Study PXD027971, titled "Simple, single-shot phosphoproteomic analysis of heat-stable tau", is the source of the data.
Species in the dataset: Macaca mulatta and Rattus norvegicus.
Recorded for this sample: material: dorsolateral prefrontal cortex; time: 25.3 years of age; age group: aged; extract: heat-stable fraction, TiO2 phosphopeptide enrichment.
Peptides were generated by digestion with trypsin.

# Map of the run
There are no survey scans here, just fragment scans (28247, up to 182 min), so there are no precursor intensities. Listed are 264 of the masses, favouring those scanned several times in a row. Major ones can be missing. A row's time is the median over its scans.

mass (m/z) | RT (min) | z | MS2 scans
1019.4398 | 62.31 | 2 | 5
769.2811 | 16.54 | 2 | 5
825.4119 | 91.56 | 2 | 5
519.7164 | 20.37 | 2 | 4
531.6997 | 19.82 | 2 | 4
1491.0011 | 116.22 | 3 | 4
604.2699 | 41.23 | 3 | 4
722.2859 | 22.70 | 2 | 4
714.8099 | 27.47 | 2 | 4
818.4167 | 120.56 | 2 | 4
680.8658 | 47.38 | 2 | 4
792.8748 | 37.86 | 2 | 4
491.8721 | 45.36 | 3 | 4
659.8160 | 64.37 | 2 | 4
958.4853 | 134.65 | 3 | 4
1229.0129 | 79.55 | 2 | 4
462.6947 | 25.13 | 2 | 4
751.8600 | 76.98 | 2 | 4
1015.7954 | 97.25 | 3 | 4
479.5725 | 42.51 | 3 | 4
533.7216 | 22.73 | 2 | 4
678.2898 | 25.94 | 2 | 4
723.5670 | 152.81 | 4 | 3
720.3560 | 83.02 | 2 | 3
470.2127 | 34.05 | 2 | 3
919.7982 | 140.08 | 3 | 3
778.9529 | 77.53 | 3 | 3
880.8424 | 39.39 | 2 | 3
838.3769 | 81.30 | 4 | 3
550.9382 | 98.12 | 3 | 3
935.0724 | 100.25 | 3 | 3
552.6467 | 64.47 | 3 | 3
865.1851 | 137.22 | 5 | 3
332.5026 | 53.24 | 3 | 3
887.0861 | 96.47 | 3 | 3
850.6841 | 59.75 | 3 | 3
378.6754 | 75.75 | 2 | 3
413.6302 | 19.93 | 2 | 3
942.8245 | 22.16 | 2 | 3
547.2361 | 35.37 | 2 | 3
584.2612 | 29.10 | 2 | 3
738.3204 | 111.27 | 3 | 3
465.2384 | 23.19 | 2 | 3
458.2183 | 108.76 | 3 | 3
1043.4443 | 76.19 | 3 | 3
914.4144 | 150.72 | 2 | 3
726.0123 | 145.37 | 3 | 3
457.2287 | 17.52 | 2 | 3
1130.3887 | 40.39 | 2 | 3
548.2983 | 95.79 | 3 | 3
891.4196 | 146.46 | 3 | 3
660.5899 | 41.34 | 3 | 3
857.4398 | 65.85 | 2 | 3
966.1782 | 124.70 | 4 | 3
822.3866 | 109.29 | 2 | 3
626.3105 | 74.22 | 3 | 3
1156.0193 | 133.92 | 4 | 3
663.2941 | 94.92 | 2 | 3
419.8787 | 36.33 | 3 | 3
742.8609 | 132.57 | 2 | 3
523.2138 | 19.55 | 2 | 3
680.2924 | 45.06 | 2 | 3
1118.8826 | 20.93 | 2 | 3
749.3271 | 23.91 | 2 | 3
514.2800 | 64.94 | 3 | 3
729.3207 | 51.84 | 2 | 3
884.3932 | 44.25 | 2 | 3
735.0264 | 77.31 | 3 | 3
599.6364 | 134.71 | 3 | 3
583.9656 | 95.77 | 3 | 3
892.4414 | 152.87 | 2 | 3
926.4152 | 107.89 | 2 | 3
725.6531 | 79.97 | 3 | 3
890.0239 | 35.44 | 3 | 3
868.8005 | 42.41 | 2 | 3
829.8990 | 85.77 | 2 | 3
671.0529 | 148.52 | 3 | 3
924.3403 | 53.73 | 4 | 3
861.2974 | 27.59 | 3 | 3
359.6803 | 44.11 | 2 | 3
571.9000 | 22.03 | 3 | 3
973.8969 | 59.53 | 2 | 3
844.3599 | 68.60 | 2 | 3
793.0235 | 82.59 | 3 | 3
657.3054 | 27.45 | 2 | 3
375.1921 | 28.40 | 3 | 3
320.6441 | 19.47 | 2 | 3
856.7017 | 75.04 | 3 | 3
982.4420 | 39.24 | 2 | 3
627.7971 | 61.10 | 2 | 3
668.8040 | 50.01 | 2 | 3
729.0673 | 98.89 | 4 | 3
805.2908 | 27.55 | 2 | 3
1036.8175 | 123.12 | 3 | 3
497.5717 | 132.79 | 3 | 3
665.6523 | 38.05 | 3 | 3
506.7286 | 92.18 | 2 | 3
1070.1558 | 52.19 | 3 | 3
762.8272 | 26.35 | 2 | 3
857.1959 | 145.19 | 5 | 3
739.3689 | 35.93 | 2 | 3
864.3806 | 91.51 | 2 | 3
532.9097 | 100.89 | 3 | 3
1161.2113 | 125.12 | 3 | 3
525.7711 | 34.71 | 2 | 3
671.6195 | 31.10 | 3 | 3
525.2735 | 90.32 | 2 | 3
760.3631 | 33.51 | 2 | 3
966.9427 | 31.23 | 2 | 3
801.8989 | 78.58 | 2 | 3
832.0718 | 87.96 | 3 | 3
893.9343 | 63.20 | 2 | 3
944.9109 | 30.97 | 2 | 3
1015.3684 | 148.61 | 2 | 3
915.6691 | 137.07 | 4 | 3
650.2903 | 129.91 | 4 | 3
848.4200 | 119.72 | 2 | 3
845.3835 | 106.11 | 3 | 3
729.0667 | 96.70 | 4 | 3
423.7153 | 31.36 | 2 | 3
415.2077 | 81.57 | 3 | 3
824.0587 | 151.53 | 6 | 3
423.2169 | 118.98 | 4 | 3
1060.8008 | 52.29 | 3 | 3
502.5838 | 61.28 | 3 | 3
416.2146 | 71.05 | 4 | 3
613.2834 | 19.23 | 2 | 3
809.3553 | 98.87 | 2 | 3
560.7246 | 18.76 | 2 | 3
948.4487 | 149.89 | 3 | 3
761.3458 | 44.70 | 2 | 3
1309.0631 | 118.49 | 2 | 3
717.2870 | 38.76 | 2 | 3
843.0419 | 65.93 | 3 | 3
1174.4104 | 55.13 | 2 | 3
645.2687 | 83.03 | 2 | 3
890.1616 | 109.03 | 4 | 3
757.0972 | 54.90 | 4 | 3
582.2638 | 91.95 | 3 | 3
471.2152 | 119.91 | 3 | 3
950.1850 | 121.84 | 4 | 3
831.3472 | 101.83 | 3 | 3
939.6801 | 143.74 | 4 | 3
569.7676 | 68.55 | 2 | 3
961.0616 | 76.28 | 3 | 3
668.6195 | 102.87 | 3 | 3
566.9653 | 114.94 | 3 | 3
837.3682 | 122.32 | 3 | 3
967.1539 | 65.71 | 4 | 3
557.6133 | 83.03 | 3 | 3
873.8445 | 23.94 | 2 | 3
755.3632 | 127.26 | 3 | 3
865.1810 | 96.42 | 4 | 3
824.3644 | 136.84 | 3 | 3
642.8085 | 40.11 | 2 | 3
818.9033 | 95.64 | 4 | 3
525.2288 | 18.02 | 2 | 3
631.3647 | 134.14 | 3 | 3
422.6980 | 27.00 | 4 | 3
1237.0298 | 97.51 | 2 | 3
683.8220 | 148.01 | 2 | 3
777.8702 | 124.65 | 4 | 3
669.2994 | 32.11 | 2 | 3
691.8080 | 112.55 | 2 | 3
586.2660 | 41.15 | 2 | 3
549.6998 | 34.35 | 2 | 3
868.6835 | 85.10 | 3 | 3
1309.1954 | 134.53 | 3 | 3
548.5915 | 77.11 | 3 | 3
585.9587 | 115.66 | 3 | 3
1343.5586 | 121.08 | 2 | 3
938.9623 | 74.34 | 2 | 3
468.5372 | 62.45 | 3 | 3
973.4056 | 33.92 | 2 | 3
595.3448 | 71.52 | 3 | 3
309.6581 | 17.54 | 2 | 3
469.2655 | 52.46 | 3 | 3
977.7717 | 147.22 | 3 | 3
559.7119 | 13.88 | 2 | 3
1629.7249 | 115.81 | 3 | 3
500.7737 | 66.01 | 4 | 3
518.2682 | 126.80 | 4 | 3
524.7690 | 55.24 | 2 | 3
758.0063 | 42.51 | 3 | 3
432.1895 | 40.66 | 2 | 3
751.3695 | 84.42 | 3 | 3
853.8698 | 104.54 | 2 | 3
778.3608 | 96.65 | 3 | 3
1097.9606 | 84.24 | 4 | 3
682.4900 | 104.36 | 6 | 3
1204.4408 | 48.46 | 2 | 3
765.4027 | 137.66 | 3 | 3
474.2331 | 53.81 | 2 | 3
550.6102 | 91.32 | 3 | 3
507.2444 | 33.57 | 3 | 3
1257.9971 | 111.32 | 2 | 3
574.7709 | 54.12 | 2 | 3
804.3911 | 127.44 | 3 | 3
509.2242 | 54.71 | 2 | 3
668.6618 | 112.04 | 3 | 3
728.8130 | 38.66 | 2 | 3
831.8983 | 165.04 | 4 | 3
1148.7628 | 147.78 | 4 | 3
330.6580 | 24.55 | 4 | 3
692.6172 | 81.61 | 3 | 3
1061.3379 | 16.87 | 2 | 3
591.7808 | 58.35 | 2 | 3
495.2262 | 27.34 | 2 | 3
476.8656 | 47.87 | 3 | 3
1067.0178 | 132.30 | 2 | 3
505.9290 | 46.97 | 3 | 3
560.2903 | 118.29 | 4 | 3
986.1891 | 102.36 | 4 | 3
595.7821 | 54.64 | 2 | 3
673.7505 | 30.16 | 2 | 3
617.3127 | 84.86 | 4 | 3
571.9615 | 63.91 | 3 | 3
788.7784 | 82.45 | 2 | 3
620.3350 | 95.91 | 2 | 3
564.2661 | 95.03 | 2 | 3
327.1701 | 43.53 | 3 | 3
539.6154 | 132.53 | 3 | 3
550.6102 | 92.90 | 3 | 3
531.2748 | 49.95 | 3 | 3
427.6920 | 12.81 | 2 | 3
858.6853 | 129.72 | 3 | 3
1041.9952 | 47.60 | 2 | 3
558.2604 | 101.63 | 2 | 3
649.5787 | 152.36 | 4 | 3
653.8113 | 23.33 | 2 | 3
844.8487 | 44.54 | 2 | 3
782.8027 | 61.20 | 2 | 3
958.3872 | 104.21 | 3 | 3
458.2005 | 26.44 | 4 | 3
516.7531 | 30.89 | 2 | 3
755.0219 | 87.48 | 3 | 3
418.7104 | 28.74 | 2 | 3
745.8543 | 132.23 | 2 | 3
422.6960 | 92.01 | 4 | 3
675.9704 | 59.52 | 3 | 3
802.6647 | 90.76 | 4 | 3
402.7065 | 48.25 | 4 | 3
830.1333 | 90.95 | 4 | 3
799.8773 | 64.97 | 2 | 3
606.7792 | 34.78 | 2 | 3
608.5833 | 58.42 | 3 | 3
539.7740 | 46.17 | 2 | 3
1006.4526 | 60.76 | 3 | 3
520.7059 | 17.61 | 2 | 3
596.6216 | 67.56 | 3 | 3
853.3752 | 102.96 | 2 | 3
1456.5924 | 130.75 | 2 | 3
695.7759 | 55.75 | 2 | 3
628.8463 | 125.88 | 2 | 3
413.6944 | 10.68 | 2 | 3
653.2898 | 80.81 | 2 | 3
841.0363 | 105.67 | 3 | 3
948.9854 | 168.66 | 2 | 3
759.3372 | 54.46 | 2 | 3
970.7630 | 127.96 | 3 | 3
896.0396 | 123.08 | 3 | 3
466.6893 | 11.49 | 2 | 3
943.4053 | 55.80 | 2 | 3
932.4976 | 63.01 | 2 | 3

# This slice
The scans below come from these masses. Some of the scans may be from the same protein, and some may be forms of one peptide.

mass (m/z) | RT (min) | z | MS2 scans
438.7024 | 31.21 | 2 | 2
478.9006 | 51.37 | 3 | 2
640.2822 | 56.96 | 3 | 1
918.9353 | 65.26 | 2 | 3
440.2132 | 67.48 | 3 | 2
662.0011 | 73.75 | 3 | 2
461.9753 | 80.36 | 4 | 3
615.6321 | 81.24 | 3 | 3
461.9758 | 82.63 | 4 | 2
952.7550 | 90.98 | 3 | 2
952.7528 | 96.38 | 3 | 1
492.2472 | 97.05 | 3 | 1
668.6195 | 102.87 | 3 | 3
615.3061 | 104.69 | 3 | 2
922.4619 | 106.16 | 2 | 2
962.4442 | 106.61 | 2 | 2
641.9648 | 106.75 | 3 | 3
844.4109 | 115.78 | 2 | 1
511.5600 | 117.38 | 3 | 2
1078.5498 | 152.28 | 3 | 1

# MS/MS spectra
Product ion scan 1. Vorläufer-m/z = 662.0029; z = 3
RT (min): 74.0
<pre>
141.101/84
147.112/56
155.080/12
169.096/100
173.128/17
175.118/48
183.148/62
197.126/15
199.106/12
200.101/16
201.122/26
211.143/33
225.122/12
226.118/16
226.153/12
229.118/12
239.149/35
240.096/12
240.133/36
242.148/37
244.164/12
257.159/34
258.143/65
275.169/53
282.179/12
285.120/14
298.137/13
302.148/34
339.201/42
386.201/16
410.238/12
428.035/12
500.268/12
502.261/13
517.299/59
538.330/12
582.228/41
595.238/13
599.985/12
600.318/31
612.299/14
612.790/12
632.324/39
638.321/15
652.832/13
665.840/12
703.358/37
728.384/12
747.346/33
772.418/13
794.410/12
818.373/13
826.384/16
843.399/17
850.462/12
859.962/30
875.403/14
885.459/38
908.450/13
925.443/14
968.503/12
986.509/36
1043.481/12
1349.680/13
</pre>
Fragment ions:
a2: 141.10
y1: 147.11
b2: 169.10
internal PL-CO: 183.15
internal DL-CO: 201.12
internal PL: 211.14
internal KP: 226.15
internal DL: 229.12
internal LQ: 242.15
y2-H2O: 257.16
y2-NH3: 258.14
y2: 275.17
b3: 282.18
internal PLQ: 339.20
y3-H2O: 386.20
b4: 410.24
y4-NH3: 500.27
y4: 517.30
b5: 538.33
y5: 632.32
y16+++: 638.32
y6: 703.36
y14-NH3++: 843.40
y8-H3PO4: 885.46
y15++: 908.45
y9-H3PO4: 986.51
Best candidate: APLQKPHQTS[Phospho]LADLEQK - 0.90; else APLQKPHQT[Phospho]SLADLEQK - 0.10
The doubt is over which residue is modified.

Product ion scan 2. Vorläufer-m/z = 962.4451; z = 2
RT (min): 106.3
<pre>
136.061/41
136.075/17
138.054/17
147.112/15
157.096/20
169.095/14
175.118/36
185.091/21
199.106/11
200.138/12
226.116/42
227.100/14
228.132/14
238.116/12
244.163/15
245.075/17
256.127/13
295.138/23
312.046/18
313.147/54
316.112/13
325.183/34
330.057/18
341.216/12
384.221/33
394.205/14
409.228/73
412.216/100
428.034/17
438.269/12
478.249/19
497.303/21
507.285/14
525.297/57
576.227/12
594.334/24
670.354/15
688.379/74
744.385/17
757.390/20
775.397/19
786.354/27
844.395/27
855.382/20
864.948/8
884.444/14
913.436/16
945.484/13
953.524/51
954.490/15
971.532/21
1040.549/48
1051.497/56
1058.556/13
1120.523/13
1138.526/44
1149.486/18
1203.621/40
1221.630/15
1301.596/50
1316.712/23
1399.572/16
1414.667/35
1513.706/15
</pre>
Fragment ions:
imm(Y): 136.08
a2: 157.10
y1: 175.12
b2: 185.09
internal QV-CO: 200.14
internal PQ: 226.12
internal QV: 228.13
b3-H2O: 295.14
b3: 313.15
internal PQV: 325.18
internal QVL: 341.22
a4: 384.22
b4-H2O: 394.21
y3: 409.23
b4: 412.22
internal PQVL: 438.27
y4-H3PO4: 478.25
a5: 497.30
b5-H2O: 507.29
b5: 525.30
y4: 576.23
b6-H2O: 670.35
b6: 688.38
b7-H2O: 757.39
b7: 775.40
y6: 786.35
y7-H3PO4: 855.38
parent-H3PO4++: 913.44
b9-H2O: 953.52
b9-NH3: 954.49
b9: 971.53
b10-H3PO4: 1040.55
y9-H3PO4: 1051.50
b10-H2O: 1120.52
b10: 1138.53
y9: 1149.49
y11-H3PO4: 1301.60
y11: 1399.57
y12-H3PO4: 1414.67
Best candidate: SPQVLYSPVS[Phospho]PLS[Phospho]PHR - 0.99

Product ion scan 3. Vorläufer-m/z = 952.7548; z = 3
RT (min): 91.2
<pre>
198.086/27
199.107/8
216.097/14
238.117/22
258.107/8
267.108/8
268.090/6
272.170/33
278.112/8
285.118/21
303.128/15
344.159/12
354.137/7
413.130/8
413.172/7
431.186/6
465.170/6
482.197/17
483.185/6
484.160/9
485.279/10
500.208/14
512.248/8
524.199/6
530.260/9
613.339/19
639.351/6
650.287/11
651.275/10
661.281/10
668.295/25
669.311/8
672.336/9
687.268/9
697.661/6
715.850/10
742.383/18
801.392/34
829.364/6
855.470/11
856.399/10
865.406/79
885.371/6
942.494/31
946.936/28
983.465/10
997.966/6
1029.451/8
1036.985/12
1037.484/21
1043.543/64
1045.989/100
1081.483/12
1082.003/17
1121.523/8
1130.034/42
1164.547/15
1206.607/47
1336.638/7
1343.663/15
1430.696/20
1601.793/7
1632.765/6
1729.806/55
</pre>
Fragment ions:
b3-H2O: 198.09
internal PT: 199.11
b3: 216.10
internal EQ: 258.11
y2: 272.17
b4-H2O: 285.12
b4: 303.13
b5-H2O: 413.17
b5: 431.19
y4: 485.28
b6-H3PO4: 500.21
internal PAPTY: 530.26
y5: 613.34
internal PTYPSD: 661.28
b8-H3PO4: 668.30
y11++: 672.34
internal PSDSHY: 687.27
y12++: 715.85
y6: 742.38
y7: 855.47
y15-H2O++: 856.40
y15++: 865.41
y8: 942.49
y16++: 946.94
b11-H3PO4: 1029.45
y18-H2O++: 1036.99
y18-NH3++: 1037.48
y9: 1043.54
y18++: 1045.99
y20-NH3++: 1121.52
y20++: 1130.03
y21-H3PO4++: 1164.55
y10: 1206.61
y11: 1343.66
y12: 1430.70
y14: 1632.77
y15: 1729.81
Best candidate: GSASQS[Phospho]PAPTYPSDSHYTSLEQNVPR - 0.99

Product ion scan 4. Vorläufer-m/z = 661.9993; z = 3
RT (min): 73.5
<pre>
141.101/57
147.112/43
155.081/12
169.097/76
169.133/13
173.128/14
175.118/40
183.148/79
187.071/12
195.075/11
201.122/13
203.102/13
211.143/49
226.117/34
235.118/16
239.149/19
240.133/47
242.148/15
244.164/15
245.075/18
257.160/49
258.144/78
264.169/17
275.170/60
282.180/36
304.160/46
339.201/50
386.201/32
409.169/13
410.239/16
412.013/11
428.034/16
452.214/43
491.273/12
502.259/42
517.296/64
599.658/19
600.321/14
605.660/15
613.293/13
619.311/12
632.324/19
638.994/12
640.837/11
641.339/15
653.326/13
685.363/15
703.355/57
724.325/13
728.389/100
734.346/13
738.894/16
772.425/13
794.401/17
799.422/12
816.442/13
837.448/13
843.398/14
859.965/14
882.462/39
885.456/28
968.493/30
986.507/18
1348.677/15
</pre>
Same precursor as scan 1. The peaks in common include that scan's b2, b3, b4, y1, y2, y4, y5 and y6.
Fragment ions:
a2: 141.10
y1: 147.11
b2: 169.10
y2-H2O: 257.16
y2-NH3: 258.14
b3-H2O: 264.17
y2: 275.17
b3: 282.18
internal PLQ: 339.20
y3-H2O: 386.20
b4: 410.24
internal QKPH: 491.27
y4: 517.30
y5: 632.32
b13-H3PO4++: 685.36
y6: 703.36
b13++: 734.35
y13-H3PO4++: 738.89
y7-NH3: 799.42
y7: 816.44
y14-NH3++: 843.40
y8-H3PO4: 885.46
y9-H3PO4: 986.51
y12-H3PO4: 1348.68
Best candidate: APLQKPHQTS[Phospho]LADLEQK - 0.80; else APLQKPHQT[Phospho]SLADLEQK - 0.20
The doubt is over which residue is modified.

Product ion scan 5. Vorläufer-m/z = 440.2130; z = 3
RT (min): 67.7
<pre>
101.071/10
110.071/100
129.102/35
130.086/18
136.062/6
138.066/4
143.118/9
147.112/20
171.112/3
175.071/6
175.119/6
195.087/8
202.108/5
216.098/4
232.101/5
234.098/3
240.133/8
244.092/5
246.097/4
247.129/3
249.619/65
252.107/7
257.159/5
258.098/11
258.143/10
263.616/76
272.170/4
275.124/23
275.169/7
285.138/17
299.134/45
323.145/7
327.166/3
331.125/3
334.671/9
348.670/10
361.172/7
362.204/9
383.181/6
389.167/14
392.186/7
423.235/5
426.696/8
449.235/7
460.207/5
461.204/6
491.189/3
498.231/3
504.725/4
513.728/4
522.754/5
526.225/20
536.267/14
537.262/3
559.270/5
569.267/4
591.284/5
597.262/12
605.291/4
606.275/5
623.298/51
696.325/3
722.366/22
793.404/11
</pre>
Fragment ions:
imm(Q): 101.07
imm(H): 110.07
y1-H2O: 129.10
y1-NH3: 130.09
b2++: 138.07
internal AV-CO: 143.12
y1: 147.11
internal AV: 171.11
internal SS: 175.07
b4++: 195.09
internal SQ: 216.10
a2: 247.13
internal HGG: 252.11
y2-H2O: 257.16
y2-NH3: 258.14
b5++: 263.62
b2: 275.12
y2: 275.17
b6++: 299.13
internal GGHA: 323.15
b7++: 348.67
a4: 361.17
y3: 362.20
b8-H2O++: 383.18
b4: 389.17
b8++: 392.19
b9-H2O++: 426.70
y4: 449.24
a5: 498.23
b11-H2O++: 513.73
y11++: 522.75
b5: 526.23
y5: 536.27
a6: 569.27
y12++: 591.28
b6: 597.26
y6-H2O: 605.29
y6-NH3: 606.28
y6: 623.30
b7: 696.33
y7: 722.37
y8: 793.40
Best candidate: HHGGHAVSSSSQK - 0.99

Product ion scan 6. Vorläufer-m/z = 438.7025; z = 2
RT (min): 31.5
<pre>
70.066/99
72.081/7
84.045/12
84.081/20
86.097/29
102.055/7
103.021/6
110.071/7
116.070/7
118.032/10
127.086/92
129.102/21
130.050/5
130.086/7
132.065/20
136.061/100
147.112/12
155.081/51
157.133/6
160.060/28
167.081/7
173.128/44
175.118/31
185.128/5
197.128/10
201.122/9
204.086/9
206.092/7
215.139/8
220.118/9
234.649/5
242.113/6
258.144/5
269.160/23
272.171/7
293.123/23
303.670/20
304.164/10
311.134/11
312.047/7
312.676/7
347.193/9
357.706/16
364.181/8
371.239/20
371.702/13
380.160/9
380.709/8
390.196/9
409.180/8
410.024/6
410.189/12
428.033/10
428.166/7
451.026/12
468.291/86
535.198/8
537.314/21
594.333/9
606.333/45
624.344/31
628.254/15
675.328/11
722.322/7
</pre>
Fragment ions:
imm(P): 70.07
imm(V): 72.08
a2: 127.09
b2: 155.08
y1: 175.12
internal PV: 197.13
y4++: 234.65
b3: 242.11
y5-H3PO4++: 269.16
b4-H3PO4: 311.13
y6-H3PO4++: 312.68
y3: 371.24
y7++: 410.19
y4: 468.29
y5-H3PO4: 537.31
y6-H3PO4: 624.34
y6: 722.32
Best candidate: GPSS[Phospho]PPVR - 0.99

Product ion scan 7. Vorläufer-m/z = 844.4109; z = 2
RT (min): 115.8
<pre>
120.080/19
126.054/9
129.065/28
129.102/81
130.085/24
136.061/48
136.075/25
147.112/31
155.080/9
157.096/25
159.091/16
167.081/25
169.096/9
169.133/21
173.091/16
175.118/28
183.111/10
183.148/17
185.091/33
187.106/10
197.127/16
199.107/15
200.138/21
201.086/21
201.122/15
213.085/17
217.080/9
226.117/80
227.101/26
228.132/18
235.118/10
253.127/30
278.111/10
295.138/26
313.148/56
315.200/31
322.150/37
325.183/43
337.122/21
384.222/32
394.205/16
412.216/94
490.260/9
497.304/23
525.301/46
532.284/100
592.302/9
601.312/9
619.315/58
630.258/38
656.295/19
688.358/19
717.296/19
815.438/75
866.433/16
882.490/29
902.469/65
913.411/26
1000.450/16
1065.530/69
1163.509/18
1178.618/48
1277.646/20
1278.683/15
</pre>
Compared with scan 2, this peptide measures about 236.07 Da lighter. The peaks in common include scan 2's b2, b3, b4 and b5. Shifted by that mass: that scan's y9 to 913.41 (y8 here), y11 to 1163.51 (y10 here).
Fragment ions:
imm(Y): 136.08
a2: 157.10
b2-H2O: 167.08
internal VS-H2O: 169.10
internal PV-CO: 169.13
b2: 185.09
internal VS: 187.11
internal PV: 197.13
internal QV-CO: 200.14
internal PQ: 226.12
internal QV: 228.13
y2-H2O: 235.12
y2: 253.13
b3-H2O: 295.14
b3: 313.15
y3-H3PO4: 322.15
internal PQV: 325.18
a4: 384.22
b4-H2O: 394.21
b4: 412.22
a5: 497.30
b5: 525.30
y5-H3PO4: 532.28
y6-H3PO4: 619.32
y5: 630.26
b6: 688.36
y6: 717.30
y8-H3PO4: 815.44
y9-H3PO4: 902.47
y8: 913.41
y9: 1000.45
y10-H3PO4: 1065.53
y10: 1163.51
y11-H3PO4: 1178.62
Best candidate: SPQVLYSPVSPLS[Phospho]PH - 0.99

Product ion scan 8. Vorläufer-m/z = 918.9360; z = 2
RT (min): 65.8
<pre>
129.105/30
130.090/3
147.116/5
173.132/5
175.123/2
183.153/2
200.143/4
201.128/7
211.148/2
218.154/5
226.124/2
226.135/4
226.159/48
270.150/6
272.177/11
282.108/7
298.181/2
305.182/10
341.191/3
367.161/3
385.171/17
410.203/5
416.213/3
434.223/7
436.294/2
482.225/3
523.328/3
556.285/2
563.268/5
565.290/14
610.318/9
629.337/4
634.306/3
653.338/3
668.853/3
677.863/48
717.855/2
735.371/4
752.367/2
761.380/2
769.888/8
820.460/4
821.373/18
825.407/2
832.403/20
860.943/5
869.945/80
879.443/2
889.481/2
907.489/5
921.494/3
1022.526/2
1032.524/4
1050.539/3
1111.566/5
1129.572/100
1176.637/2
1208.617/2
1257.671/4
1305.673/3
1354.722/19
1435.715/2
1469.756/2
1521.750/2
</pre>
Fragment ions:
y3: 305.18
b4-H3PO4: 385.17
y4-H2O: 416.21
y4: 434.22
internal PKPL: 436.29
b5-H3PO4: 482.23
y11-H2O++: 556.29
y5: 563.27
y11++: 565.29
b6-H3PO4: 610.32
y12++: 629.34
y6: 634.31
b13-H3PO4++: 653.34
y13-H2O++: 668.85
y13++: 677.86
b14-H3PO4++: 717.86
y14++: 735.37
b15-H3PO4++: 761.38
y15-H3PO4++: 769.89
b8-H3PO4: 820.46
y8: 832.40
parent-H3PO4++: 869.95
b9-H3PO4: 907.49
y10: 1032.52
y11-H2O: 1111.57
y11: 1129.57
b12-H3PO4: 1176.64
y12: 1257.67
b13-H3PO4: 1305.67
y13: 1354.72
y14: 1469.76
b15-H3PO4: 1521.75
Best candidate: SLS[Phospho]DPKPLSPTAEESAK - 0.95

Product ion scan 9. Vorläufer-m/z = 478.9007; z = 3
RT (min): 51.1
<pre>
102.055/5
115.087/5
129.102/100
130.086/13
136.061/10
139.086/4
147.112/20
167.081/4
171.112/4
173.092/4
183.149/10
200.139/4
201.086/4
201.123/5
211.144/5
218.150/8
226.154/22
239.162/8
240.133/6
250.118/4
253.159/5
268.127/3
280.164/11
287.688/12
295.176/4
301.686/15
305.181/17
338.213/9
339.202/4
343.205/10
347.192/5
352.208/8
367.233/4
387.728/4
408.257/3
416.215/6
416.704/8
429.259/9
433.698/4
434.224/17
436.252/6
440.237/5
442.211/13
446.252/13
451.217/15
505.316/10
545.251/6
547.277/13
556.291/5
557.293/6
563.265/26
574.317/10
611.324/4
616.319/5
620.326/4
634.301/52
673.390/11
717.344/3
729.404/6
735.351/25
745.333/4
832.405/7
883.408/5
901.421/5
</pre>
Compared with scan 8, this peptide measures about 402.18 Da lighter. Recurring here: scan 8's y3, y4, y5, y6 and y8.
Fragment ions:
imm(E): 102.06
y1-H2O: 129.10
y1-NH3: 130.09
y1: 147.11
internal TA: 173.09
internal PL-CO: 183.15
y2-H2O: 200.14
internal AE: 201.09
y2-NH3: 201.12
internal PL: 211.14
y2: 218.15
b2: 226.15
b5-H3PO4++: 253.16
b6-H3PO4++: 301.69
y3: 305.18
b7-H3PO4++: 352.21
b8-H3PO4++: 387.73
y4-H2O: 416.22
y8++: 416.70
y4: 434.22
y9-H3PO4++: 451.22
b5-H3PO4: 505.32
y5-H2O: 545.25
y5: 563.27
y12-H3PO4++: 620.33
y6: 634.30
y7-H2O: 717.34
y7: 735.35
y8: 832.41
y9-H3PO4: 901.42
Best candidate: PKPLS[Phospho]PTAEESAK - 0.99

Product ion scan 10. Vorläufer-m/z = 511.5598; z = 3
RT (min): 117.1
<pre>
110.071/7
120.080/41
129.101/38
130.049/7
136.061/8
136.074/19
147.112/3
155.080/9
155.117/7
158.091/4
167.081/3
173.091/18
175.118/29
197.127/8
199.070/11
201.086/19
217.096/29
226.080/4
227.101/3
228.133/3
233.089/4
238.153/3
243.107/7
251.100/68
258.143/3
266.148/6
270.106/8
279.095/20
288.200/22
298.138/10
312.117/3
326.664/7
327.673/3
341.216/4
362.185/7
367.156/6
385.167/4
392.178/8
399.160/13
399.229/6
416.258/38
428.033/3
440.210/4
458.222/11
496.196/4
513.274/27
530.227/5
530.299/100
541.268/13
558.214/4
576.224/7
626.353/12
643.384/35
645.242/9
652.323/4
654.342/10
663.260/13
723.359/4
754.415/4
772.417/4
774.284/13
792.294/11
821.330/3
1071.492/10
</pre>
Fragment ions:
imm(Y): 136.07
y1-NH3: 158.09
y1: 175.12
internal LN: 228.13
internal NQ: 243.11
a2: 251.10
b2: 279.10
y2: 288.20
b3: 392.18
y3-NH3: 399.23
y3: 416.26
y4-NH3: 513.27
y4: 530.30
b5-H3PO4: 576.22
y5-NH3: 626.35
y5: 643.38
b6-H3PO4: 663.26
y6-H2O: 754.42
y6: 772.42
b7-H3PO4: 792.29
Best candidate: DYLS[Phospho]DSELNQLR - 0.85; else DYLSDS[Phospho]ELNQLR - 0.10
The doubt is over which residue is modified.

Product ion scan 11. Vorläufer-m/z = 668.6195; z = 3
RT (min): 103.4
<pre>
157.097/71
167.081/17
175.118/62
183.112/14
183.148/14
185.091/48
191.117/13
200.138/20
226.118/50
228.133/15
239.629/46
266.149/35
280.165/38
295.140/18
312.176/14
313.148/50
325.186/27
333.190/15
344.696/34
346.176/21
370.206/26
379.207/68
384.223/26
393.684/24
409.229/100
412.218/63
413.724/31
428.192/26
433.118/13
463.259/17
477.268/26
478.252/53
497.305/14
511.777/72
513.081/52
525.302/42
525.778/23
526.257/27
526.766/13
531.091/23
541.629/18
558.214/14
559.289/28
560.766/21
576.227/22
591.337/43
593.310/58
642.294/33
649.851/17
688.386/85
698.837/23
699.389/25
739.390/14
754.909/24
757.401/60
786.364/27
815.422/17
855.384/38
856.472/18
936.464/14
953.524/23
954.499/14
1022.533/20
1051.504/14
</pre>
Relative to scan 2, this peptide measures about 79.96 Da heavier. Recurring here: scan 2's b2, b3, b4, b5, y1, y3, y4 and y6.
Fragment ions:
a2: 157.10
b2-H2O: 167.08
y1: 175.12
b2: 185.09
internal QV-CO: 200.14
internal PQ: 226.12
internal QV: 228.13
y4-H3PO4++: 239.63
b3-H2O: 295.14
y2: 312.18
b3: 313.15
internal PQV: 325.19
y6-H3PO4++: 344.70
a4: 384.22
y6++: 393.68
y3: 409.23
b4: 412.22
y7-H3PO4++: 428.19
y4-H3PO4: 478.25
a5: 497.31
b5: 525.30
y9-H3PO4++: 526.26
y4-H2O: 558.21
y4: 576.23
y5-H3PO4: 591.34
y6-H3PO4: 688.39
y6: 786.36
y7-H3PO4: 855.38
Best candidate: SPQVLYS[Phospho]PVS[Phospho]PLS[Phospho]PHR - 0.90; else SPQVLY[Phospho]SPVS[Phospho]PLS[Phospho]PHR - 0.05
The doubt is over which residue is modified.

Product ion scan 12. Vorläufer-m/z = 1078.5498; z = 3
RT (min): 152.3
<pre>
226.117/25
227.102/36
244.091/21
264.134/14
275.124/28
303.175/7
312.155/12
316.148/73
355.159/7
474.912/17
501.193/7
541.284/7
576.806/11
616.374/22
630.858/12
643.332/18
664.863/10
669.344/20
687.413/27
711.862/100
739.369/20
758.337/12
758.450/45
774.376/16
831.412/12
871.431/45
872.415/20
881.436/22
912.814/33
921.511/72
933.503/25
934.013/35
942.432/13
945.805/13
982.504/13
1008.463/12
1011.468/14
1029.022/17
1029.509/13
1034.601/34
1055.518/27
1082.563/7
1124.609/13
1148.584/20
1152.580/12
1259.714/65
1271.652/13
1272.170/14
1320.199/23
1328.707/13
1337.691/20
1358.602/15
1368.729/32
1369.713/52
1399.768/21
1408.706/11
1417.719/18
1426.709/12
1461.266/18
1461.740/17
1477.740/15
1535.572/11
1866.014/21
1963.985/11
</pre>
Fragment ions:
y2: 303.18
y5: 616.37
y12-H3PO4++: 664.86
y6: 687.41
y7: 758.45
y8: 921.51
y18-H3PO4++: 933.50
y18-H3PO4++ 13C: 934.01
y18++: 982.50
y9: 1034.60
y11: 1259.71
y24-H3PO4++: 1271.65
y25-H3PO4++: 1320.20
y12-H3PO4: 1328.71
y26-H3PO4++: 1368.73
y13-H3PO4: 1399.77
y12-H2O: 1408.71
y26++: 1417.72
y12: 1426.71
y18-H3PO4: 1866.01
y18: 1963.99
Best candidate: TLPSPPPEEAHLPLAGQAS[Phospho]PQLYAASLLQR selected as M+1 - 0.90

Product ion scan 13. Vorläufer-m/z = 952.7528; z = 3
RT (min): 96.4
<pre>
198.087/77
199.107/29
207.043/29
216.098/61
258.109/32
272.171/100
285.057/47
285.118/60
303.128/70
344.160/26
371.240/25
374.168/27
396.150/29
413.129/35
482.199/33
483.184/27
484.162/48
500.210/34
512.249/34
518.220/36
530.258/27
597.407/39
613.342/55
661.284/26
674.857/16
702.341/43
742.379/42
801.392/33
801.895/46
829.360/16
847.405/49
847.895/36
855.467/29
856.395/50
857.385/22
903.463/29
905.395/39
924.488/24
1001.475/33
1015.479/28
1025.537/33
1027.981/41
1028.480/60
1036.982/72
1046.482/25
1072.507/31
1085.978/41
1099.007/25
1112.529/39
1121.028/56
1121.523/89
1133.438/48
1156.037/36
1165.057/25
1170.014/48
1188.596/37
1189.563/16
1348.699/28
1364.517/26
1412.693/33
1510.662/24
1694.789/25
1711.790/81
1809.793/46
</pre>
The same precursor as scan 3, but 5 min later. A modification may sit on another residue here, which would move the fragments between the two sites. Recurring here: scan 3's b3, b4, y2, y5, y6 and y7.
Fragment ions:
b3-H2O: 198.09
internal PT: 199.11
b3: 216.10
internal EQ: 258.11
y2: 272.17
b4-H2O: 285.12
b4: 303.13
y3: 371.24
internal SASQ: 374.17
b6-H2O: 500.21
b6: 518.22
internal PAPTY: 530.26
y5: 613.34
internal PTYPSD: 661.28
y6: 742.38
y7: 855.47
y15-H3PO4++: 856.40
y15++: 905.40
y8-H3PO4: 924.49
y9-H3PO4: 1025.54
y18-H3PO4++: 1036.98
y19-H3PO4++: 1072.51
y18++: 1085.98
y20-H3PO4++: 1121.03
y20-H3PO4++ 13C: 1121.52
y20++: 1170.01
y10-H3PO4: 1188.60
y12-H3PO4: 1412.69
y12: 1510.66
y15-H3PO4: 1711.79
y15: 1809.79
Best candidate: GSASQSPAPTYPSDSHYTS[Phospho]LEQNVPR - 0.95; else GSASQSPAPTYPSDSHYT[Phospho]SLEQNVPR - 0.05
The doubt is over which residue is modified.

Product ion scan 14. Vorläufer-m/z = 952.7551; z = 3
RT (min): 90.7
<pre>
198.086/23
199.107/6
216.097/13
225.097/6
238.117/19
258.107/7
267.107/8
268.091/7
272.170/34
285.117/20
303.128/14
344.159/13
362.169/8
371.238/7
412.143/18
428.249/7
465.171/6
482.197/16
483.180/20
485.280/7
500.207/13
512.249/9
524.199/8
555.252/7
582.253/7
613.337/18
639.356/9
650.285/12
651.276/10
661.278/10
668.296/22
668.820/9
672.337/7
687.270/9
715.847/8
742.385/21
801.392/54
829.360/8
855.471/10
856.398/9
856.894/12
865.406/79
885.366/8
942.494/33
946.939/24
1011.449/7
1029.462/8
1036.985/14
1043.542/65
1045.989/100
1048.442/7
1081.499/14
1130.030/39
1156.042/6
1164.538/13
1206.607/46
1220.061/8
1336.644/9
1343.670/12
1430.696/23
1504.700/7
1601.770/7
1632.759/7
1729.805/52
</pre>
The same precursor as scan 3. Recurring here: scan 3's y12, y12++, y14, y15, y15++, y16++, y18++ and y20++.
Fragment ions:
b3-H2O: 198.09
internal PT: 199.11
b3: 216.10
internal SH: 225.10
internal EQ: 258.11
y2: 272.17
b4-H2O: 285.12
b4: 303.13
internal PTY-H2O: 344.16
internal PTY: 362.17
y3: 371.24
y4: 485.28
b6-H3PO4: 500.21
y5: 613.34
internal PTYPSD: 661.28
b8-H3PO4: 668.30
y11++: 672.34
internal PSDSHY: 687.27
y12++: 715.85
y6: 742.39
y7: 855.47
y15-H2O++: 856.40
y15-NH3++: 856.89
y15++: 865.41
y8: 942.49
y16++: 946.94
b11-H3PO4: 1029.46
y18-H2O++: 1036.99
y9: 1043.54
y18++: 1045.99
y19++: 1081.50
y20++: 1130.03
y21-H3PO4++: 1164.54
y10: 1206.61
y11: 1343.67
y12: 1430.70
y14: 1632.76
y15: 1729.81
Best candidate: GSASQS[Phospho]PAPTYPSDSHYTSLEQNVPR - 0.99

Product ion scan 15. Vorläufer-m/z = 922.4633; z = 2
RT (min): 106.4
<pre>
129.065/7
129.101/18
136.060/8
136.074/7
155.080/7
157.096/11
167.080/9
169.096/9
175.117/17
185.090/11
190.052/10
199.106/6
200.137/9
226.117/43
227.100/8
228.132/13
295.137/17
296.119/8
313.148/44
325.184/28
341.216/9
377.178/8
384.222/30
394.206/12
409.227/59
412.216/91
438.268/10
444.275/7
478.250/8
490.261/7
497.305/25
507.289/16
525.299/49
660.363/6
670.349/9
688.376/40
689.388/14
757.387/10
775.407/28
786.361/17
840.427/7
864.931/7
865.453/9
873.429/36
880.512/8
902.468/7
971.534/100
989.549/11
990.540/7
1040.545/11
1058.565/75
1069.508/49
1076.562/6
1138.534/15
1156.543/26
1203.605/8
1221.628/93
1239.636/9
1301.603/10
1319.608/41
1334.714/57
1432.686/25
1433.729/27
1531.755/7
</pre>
Against scan 2, this peptide measures about 79.96 Da lighter. Recurring here: that scan's b2, b3, b4, b5, y1, y3 and y6. Shifted by that mass: that scan's y9 to 1069.51, y11 to 1319.61.
Fragment ions:
imm(Y): 136.07
a2: 157.10
b2-H2O: 167.08
y1: 175.12
b2: 185.09
internal QV-CO: 200.14
internal PQ: 226.12
internal QV: 228.13
b3-H2O: 295.14
b3-NH3: 296.12
b3: 313.15
internal PQV: 325.18
internal QVL: 341.22
a4: 384.22
b4-H2O: 394.21
y3: 409.23
b4: 412.22
internal PQVL: 438.27
y4-H3PO4: 478.25
a5: 497.31
b5-H2O: 507.29
b5: 525.30
b6-H2O: 670.35
b7-H2O: 757.39
y6: 786.36
y9-H3PO4: 971.53
y10-H3PO4: 1058.57
y9: 1069.51
y10-H2O: 1138.53
y10: 1156.54
y11-H3PO4: 1221.63
y11-H2O: 1301.60
y11: 1319.61
y12-H3PO4: 1334.71
y12: 1432.69
y13: 1531.76
Best candidate: SPQVLYSPVSPLS[Phospho]PHR - 0.99

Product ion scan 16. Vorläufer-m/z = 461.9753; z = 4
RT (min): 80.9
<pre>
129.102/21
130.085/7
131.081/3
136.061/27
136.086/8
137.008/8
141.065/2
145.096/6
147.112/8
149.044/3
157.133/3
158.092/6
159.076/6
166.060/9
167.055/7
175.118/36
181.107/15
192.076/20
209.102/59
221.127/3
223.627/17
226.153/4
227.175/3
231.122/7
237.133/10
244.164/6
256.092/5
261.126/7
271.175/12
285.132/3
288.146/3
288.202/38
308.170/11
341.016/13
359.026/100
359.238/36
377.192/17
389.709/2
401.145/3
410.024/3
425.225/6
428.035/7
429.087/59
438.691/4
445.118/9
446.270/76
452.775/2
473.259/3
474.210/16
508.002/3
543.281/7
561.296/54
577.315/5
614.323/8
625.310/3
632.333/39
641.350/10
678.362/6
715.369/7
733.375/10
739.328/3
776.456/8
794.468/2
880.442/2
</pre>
Fragment ions:
internal SA-CO: 131.08
internal SA-H2O: 141.07
y1-NH3: 158.09
internal SA: 159.08
y1: 175.12
a2: 181.11
b2: 209.10
internal HV: 237.13
y2-NH3: 271.18
internal HF: 285.13
y2: 288.20
b3: 308.17
y3: 359.24
b4-H3PO4: 377.19
y11+++: 425.23
y4: 446.27
b8-H2O++: 474.21
y5-H2O: 543.28
y5: 561.30
y6-H2O: 614.32
y6: 632.33
y7-H2O: 715.37
y7: 733.38
y8: 880.44
Best candidate: AHVS[Phospho]PQKHFTADSALR - 0.99

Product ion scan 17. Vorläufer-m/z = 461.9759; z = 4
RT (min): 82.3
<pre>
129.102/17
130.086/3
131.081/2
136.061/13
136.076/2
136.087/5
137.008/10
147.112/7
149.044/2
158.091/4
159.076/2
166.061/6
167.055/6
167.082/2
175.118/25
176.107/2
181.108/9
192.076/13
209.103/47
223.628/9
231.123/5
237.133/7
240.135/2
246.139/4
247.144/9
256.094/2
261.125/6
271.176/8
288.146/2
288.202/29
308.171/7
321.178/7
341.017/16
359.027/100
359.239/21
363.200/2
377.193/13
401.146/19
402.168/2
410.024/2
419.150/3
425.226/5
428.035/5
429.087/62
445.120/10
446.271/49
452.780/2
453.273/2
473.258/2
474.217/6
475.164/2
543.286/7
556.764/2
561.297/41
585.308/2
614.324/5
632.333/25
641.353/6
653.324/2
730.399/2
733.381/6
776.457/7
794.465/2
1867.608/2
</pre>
Same precursor as scan 16. Recurring here: that scan's y1, y2, y3, y4, y5, y6, y7 and y11+++.
Fragment ions:
internal SA-CO: 131.08
y1-NH3: 158.09
internal SA: 159.08
y1: 175.12
a2: 181.11
b2: 209.10
internal HV: 237.13
y2-NH3: 271.18
y2: 288.20
b3: 308.17
y3: 359.24
b4-H3PO4: 377.19
y11+++: 425.23
y4: 446.27
b8-H2O++: 474.22
b4: 475.16
y5-H2O: 543.29
y5: 561.30
y6-H2O: 614.32
y6: 632.33
b7-H3PO4: 730.40
y7: 733.38
Best candidate: AHVS[Phospho]PQKHFTADSALR - 0.99

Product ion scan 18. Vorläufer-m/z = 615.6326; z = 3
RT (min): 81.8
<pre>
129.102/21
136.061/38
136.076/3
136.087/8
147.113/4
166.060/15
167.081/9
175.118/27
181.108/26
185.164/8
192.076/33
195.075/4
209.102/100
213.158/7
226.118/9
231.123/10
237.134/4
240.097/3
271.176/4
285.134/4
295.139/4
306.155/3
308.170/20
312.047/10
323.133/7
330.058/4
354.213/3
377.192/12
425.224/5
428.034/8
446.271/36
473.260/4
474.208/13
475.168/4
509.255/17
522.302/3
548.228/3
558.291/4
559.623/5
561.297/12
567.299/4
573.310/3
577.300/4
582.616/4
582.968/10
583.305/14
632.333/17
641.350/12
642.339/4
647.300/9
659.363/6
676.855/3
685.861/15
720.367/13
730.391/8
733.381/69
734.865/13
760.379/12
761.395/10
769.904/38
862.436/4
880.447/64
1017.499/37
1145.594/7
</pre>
Same neutral mass as scan 17, in a different charge state. The peaks in common include that scan's b2, b3, b4, y1, y4, y5, y6 and y7.
Fragment ions:
y1: 175.12
a2: 181.11
b2: 209.10
internal PQ: 226.12
internal HV: 237.13
y2-NH3: 271.18
internal HF: 285.13
b3: 308.17
internal PQK: 354.21
b4-H3PO4: 377.19
y4: 446.27
b8-H2O++: 474.21
b4: 475.17
y9++: 509.26
b10-H3PO4++: 558.29
y5: 561.30
y10++: 573.31
parent-H3PO4+++: 582.97
parent-H3PO4+++ 13C: 583.31
y6: 632.33
y12-H2O++: 676.86
y12++: 685.86
y13-H3PO4++: 720.37
b7-H3PO4: 730.39
y7: 733.38
y14-H3PO4++: 769.90
y8-H2O: 862.44
y8: 880.45
y9: 1017.50
y10: 1145.59
Best candidate: AHVS[Phospho]PQKHFTADSALR - 0.99

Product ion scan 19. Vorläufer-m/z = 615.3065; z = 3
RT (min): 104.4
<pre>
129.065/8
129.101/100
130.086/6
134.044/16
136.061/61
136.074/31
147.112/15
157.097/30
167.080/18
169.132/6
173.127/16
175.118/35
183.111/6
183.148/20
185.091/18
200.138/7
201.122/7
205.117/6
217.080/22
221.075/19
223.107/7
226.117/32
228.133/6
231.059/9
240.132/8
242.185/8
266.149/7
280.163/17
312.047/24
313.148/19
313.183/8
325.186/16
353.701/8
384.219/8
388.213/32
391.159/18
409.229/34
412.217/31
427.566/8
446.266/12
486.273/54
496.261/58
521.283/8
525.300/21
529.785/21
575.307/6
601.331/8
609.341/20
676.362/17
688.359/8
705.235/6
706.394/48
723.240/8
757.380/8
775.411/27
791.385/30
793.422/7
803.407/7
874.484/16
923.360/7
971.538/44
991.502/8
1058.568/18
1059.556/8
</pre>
The same neutral mass as scan 15, at another charge, but 2 min earlier. A modification may sit on another residue here, which would move the fragments between the two sites. Shared peaks include that scan's b2, b3, b4, b5, y1 and y3.
Fragment ions:
imm(Y): 136.07
a2: 157.10
b2-H2O: 167.08
internal LS-CO: 173.13
y1: 175.12
internal LS-H2O: 183.11
b2: 185.09
internal QV-CO: 200.14
internal LS: 201.12
y3++: 205.12
internal PQ: 226.12
internal QV: 228.13
b3: 313.15
internal PQV: 325.19
y6++: 353.70
a4: 384.22
y7-H3PO4++: 388.21
y3: 409.23
b4: 412.22
y9-H3PO4++: 486.27
y4: 496.26
b5: 525.30
y10-H3PO4++: 529.79
internal PQVLY: 601.33
y5: 609.34
b6: 688.36
y6: 706.39
b7-H2O: 757.38
y7-H3PO4: 775.41
y8-H3PO4: 874.48
y9-H3PO4: 971.54
y10-H3PO4: 1058.57
Best candidate: SPQVLYSPVS[Phospho]PLSPHR - 0.99

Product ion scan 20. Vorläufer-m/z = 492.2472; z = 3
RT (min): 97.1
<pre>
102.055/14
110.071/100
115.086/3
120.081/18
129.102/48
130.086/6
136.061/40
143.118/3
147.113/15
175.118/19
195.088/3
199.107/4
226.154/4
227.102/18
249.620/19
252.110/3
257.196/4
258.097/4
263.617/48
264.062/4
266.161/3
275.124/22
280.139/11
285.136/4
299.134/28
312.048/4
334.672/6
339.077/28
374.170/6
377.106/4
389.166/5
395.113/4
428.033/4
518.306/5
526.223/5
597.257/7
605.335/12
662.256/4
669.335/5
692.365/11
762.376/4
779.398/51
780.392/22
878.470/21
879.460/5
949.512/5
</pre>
Relative to scan 5, the neutral mass is about 156.10 Da heavier. Shared peaks include scan 5's b2, b4, b4++, b5, b5++, b6 and b6++. Shifted by that mass: scan 5's y3 to 518.31 (y4 here), y4 to 605.34 (y5 here), y5 to 692.37 (y6 here), y6 to 779.40 (y7 here), y7 to 878.47 (y8 here).
Fragment ions:
imm(H): 110.07
y1: 175.12
b4++: 195.09
internal HGG: 252.11
b5++: 263.62
b2: 275.12
b6++: 299.13
b4: 389.17
y4: 518.31
b5: 526.22
b6: 597.26
y5: 605.34
y13++: 669.34
y6: 692.37
y7-NH3: 762.38
y7: 779.40
y8: 878.47
y9: 949.51
Best candidate: HHGGHAVSSSSQKR - 0.99

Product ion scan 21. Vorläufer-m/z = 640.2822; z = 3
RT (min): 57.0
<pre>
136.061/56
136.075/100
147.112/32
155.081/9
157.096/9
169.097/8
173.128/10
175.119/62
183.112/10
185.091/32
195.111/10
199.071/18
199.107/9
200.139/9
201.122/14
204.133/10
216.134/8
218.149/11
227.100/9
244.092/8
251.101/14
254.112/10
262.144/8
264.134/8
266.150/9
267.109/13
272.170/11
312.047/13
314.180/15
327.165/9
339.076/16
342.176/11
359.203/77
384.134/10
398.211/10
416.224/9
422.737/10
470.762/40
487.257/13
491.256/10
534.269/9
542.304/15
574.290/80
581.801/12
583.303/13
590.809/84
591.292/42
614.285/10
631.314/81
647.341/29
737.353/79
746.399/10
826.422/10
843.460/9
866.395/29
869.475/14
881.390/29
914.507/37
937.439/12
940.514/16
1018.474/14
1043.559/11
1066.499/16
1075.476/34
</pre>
Fragment ions:
imm(Y): 136.08
b2-NH3: 169.10
y1: 175.12
b3: 314.18
y3-NH3: 342.18
y3: 359.20
y4: 487.26
y5: 574.29
b6-NH3: 614.29
b6: 631.31
y6: 737.35
y7: 866.40
y8: 937.44
Best candidate: KGQPGYPSS[Phospho]AEYSQPSR - 0.55; else KGQPGYPS[Phospho]SAEYSQPSR - 0.40
The doubt is over which residue is modified.

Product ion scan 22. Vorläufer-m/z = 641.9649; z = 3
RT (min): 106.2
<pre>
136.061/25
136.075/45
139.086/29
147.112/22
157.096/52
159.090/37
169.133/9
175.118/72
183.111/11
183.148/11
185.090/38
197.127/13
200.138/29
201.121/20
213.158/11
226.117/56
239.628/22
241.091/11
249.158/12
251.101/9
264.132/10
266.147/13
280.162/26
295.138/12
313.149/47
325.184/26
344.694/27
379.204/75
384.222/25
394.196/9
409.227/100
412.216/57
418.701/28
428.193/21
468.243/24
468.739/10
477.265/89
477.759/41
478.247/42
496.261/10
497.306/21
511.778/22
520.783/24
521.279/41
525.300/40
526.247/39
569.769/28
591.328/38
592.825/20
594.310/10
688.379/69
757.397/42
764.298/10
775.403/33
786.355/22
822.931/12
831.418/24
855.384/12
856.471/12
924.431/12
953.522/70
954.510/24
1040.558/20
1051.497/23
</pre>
Same neutral mass as scan 2, in a different charge state and at about the same time. Shared peaks include that scan's b2, b3, b4, b5, y1, y3 and y6.
Fragment ions:
imm(Y): 136.08
a2: 157.10
internal PV-CO: 169.13
y1: 175.12
b2: 185.09
internal PV: 197.13
internal VL: 213.16
internal PQ: 226.12
y4-H3PO4++: 239.63
internal YS: 251.10
b3-H2O: 295.14
b3: 313.15
internal PQV: 325.18
y6-H3PO4++: 344.69
a4: 384.22
y3: 409.23
b4: 412.22
y7-H3PO4++: 428.19
y4-H3PO4: 478.25
a5: 497.31
b5: 525.30
y10-H3PO4++: 569.77
y5-H3PO4: 591.33
y6-H3PO4: 688.38
y6: 786.36
y7-H3PO4: 855.38
y9-H3PO4: 1051.50
Best candidate: SPQVLYSPVS[Phospho]PLS[Phospho]PHR - 0.99

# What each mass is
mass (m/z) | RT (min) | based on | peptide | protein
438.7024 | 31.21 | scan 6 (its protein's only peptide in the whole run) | GPSS[Phospho]PPVR | COBL (rests on one peptide)
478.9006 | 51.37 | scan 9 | PKPLS[Phospho]PTAEESAK | BSN
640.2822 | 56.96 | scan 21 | KGQPGYPSS[Phospho]AEYSQPSR (site uncertain) | BSN
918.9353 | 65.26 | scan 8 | SLS[Phospho]DPKPLSPTAEESAK | BSN
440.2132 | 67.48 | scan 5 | HHGGHAVSSSSQK | BSN
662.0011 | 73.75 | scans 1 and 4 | APLQKPHQTS[Phospho]LADLEQK (site uncertain) | BSN
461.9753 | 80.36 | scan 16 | AHVS[Phospho]PQKHFTADSALR | BSN
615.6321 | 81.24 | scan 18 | AHVS[Phospho]PQKHFTADSALR | BSN
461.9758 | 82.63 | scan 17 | AHVS[Phospho]PQKHFTADSALR | BSN
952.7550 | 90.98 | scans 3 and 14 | GSASQS[Phospho]PAPTYPSDSHYTSLEQNVPR | BSN
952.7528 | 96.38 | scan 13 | GSASQSPAPTYPSDSHYTS[Phospho]LEQNVPR (site uncertain) | BSN
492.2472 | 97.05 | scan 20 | HHGGHAVSSSSQKR | BSN
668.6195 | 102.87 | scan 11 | SPQVLYS[Phospho]PVS[Phospho]PLS[Phospho]PHR (site uncertain) | BSN
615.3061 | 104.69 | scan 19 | SPQVLYSPVS[Phospho]PLSPHR | BSN
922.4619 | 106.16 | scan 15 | SPQVLYSPVSPLS[Phospho]PHR | BSN
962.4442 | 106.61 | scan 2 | SPQVLYSPVS[Phospho]PLS[Phospho]PHR | BSN
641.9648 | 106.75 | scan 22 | SPQVLYSPVS[Phospho]PLS[Phospho]PHR | BSN
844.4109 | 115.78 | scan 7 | SPQVLYSPVSPLS[Phospho]PH | BSN
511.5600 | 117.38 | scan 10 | DYLS[Phospho]DSELNQLR (site uncertain) | BSN
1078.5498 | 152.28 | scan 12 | TLPSPPPEEAHLPLAGQAS[Phospho]PQLYAASLLQR selected as M+1 | BSN

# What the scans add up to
- Scans 1, 2, 3, 4, 5, 7, 8, 9, 10, 11, 12, 13, 14, 15, 16, 17, 18, 19, 20, 21 and 22: 12 peptides of Bassoon presynaptic cytomatrix protein (BSN, F7G7A7). These scans cover residues 2572-2587, 2602-2617, 2631-2647, 2678-2707, 2792-2803, 2922-2938, 2986-3011, 3380-3393 and 3478-3494 of its 3722 residues.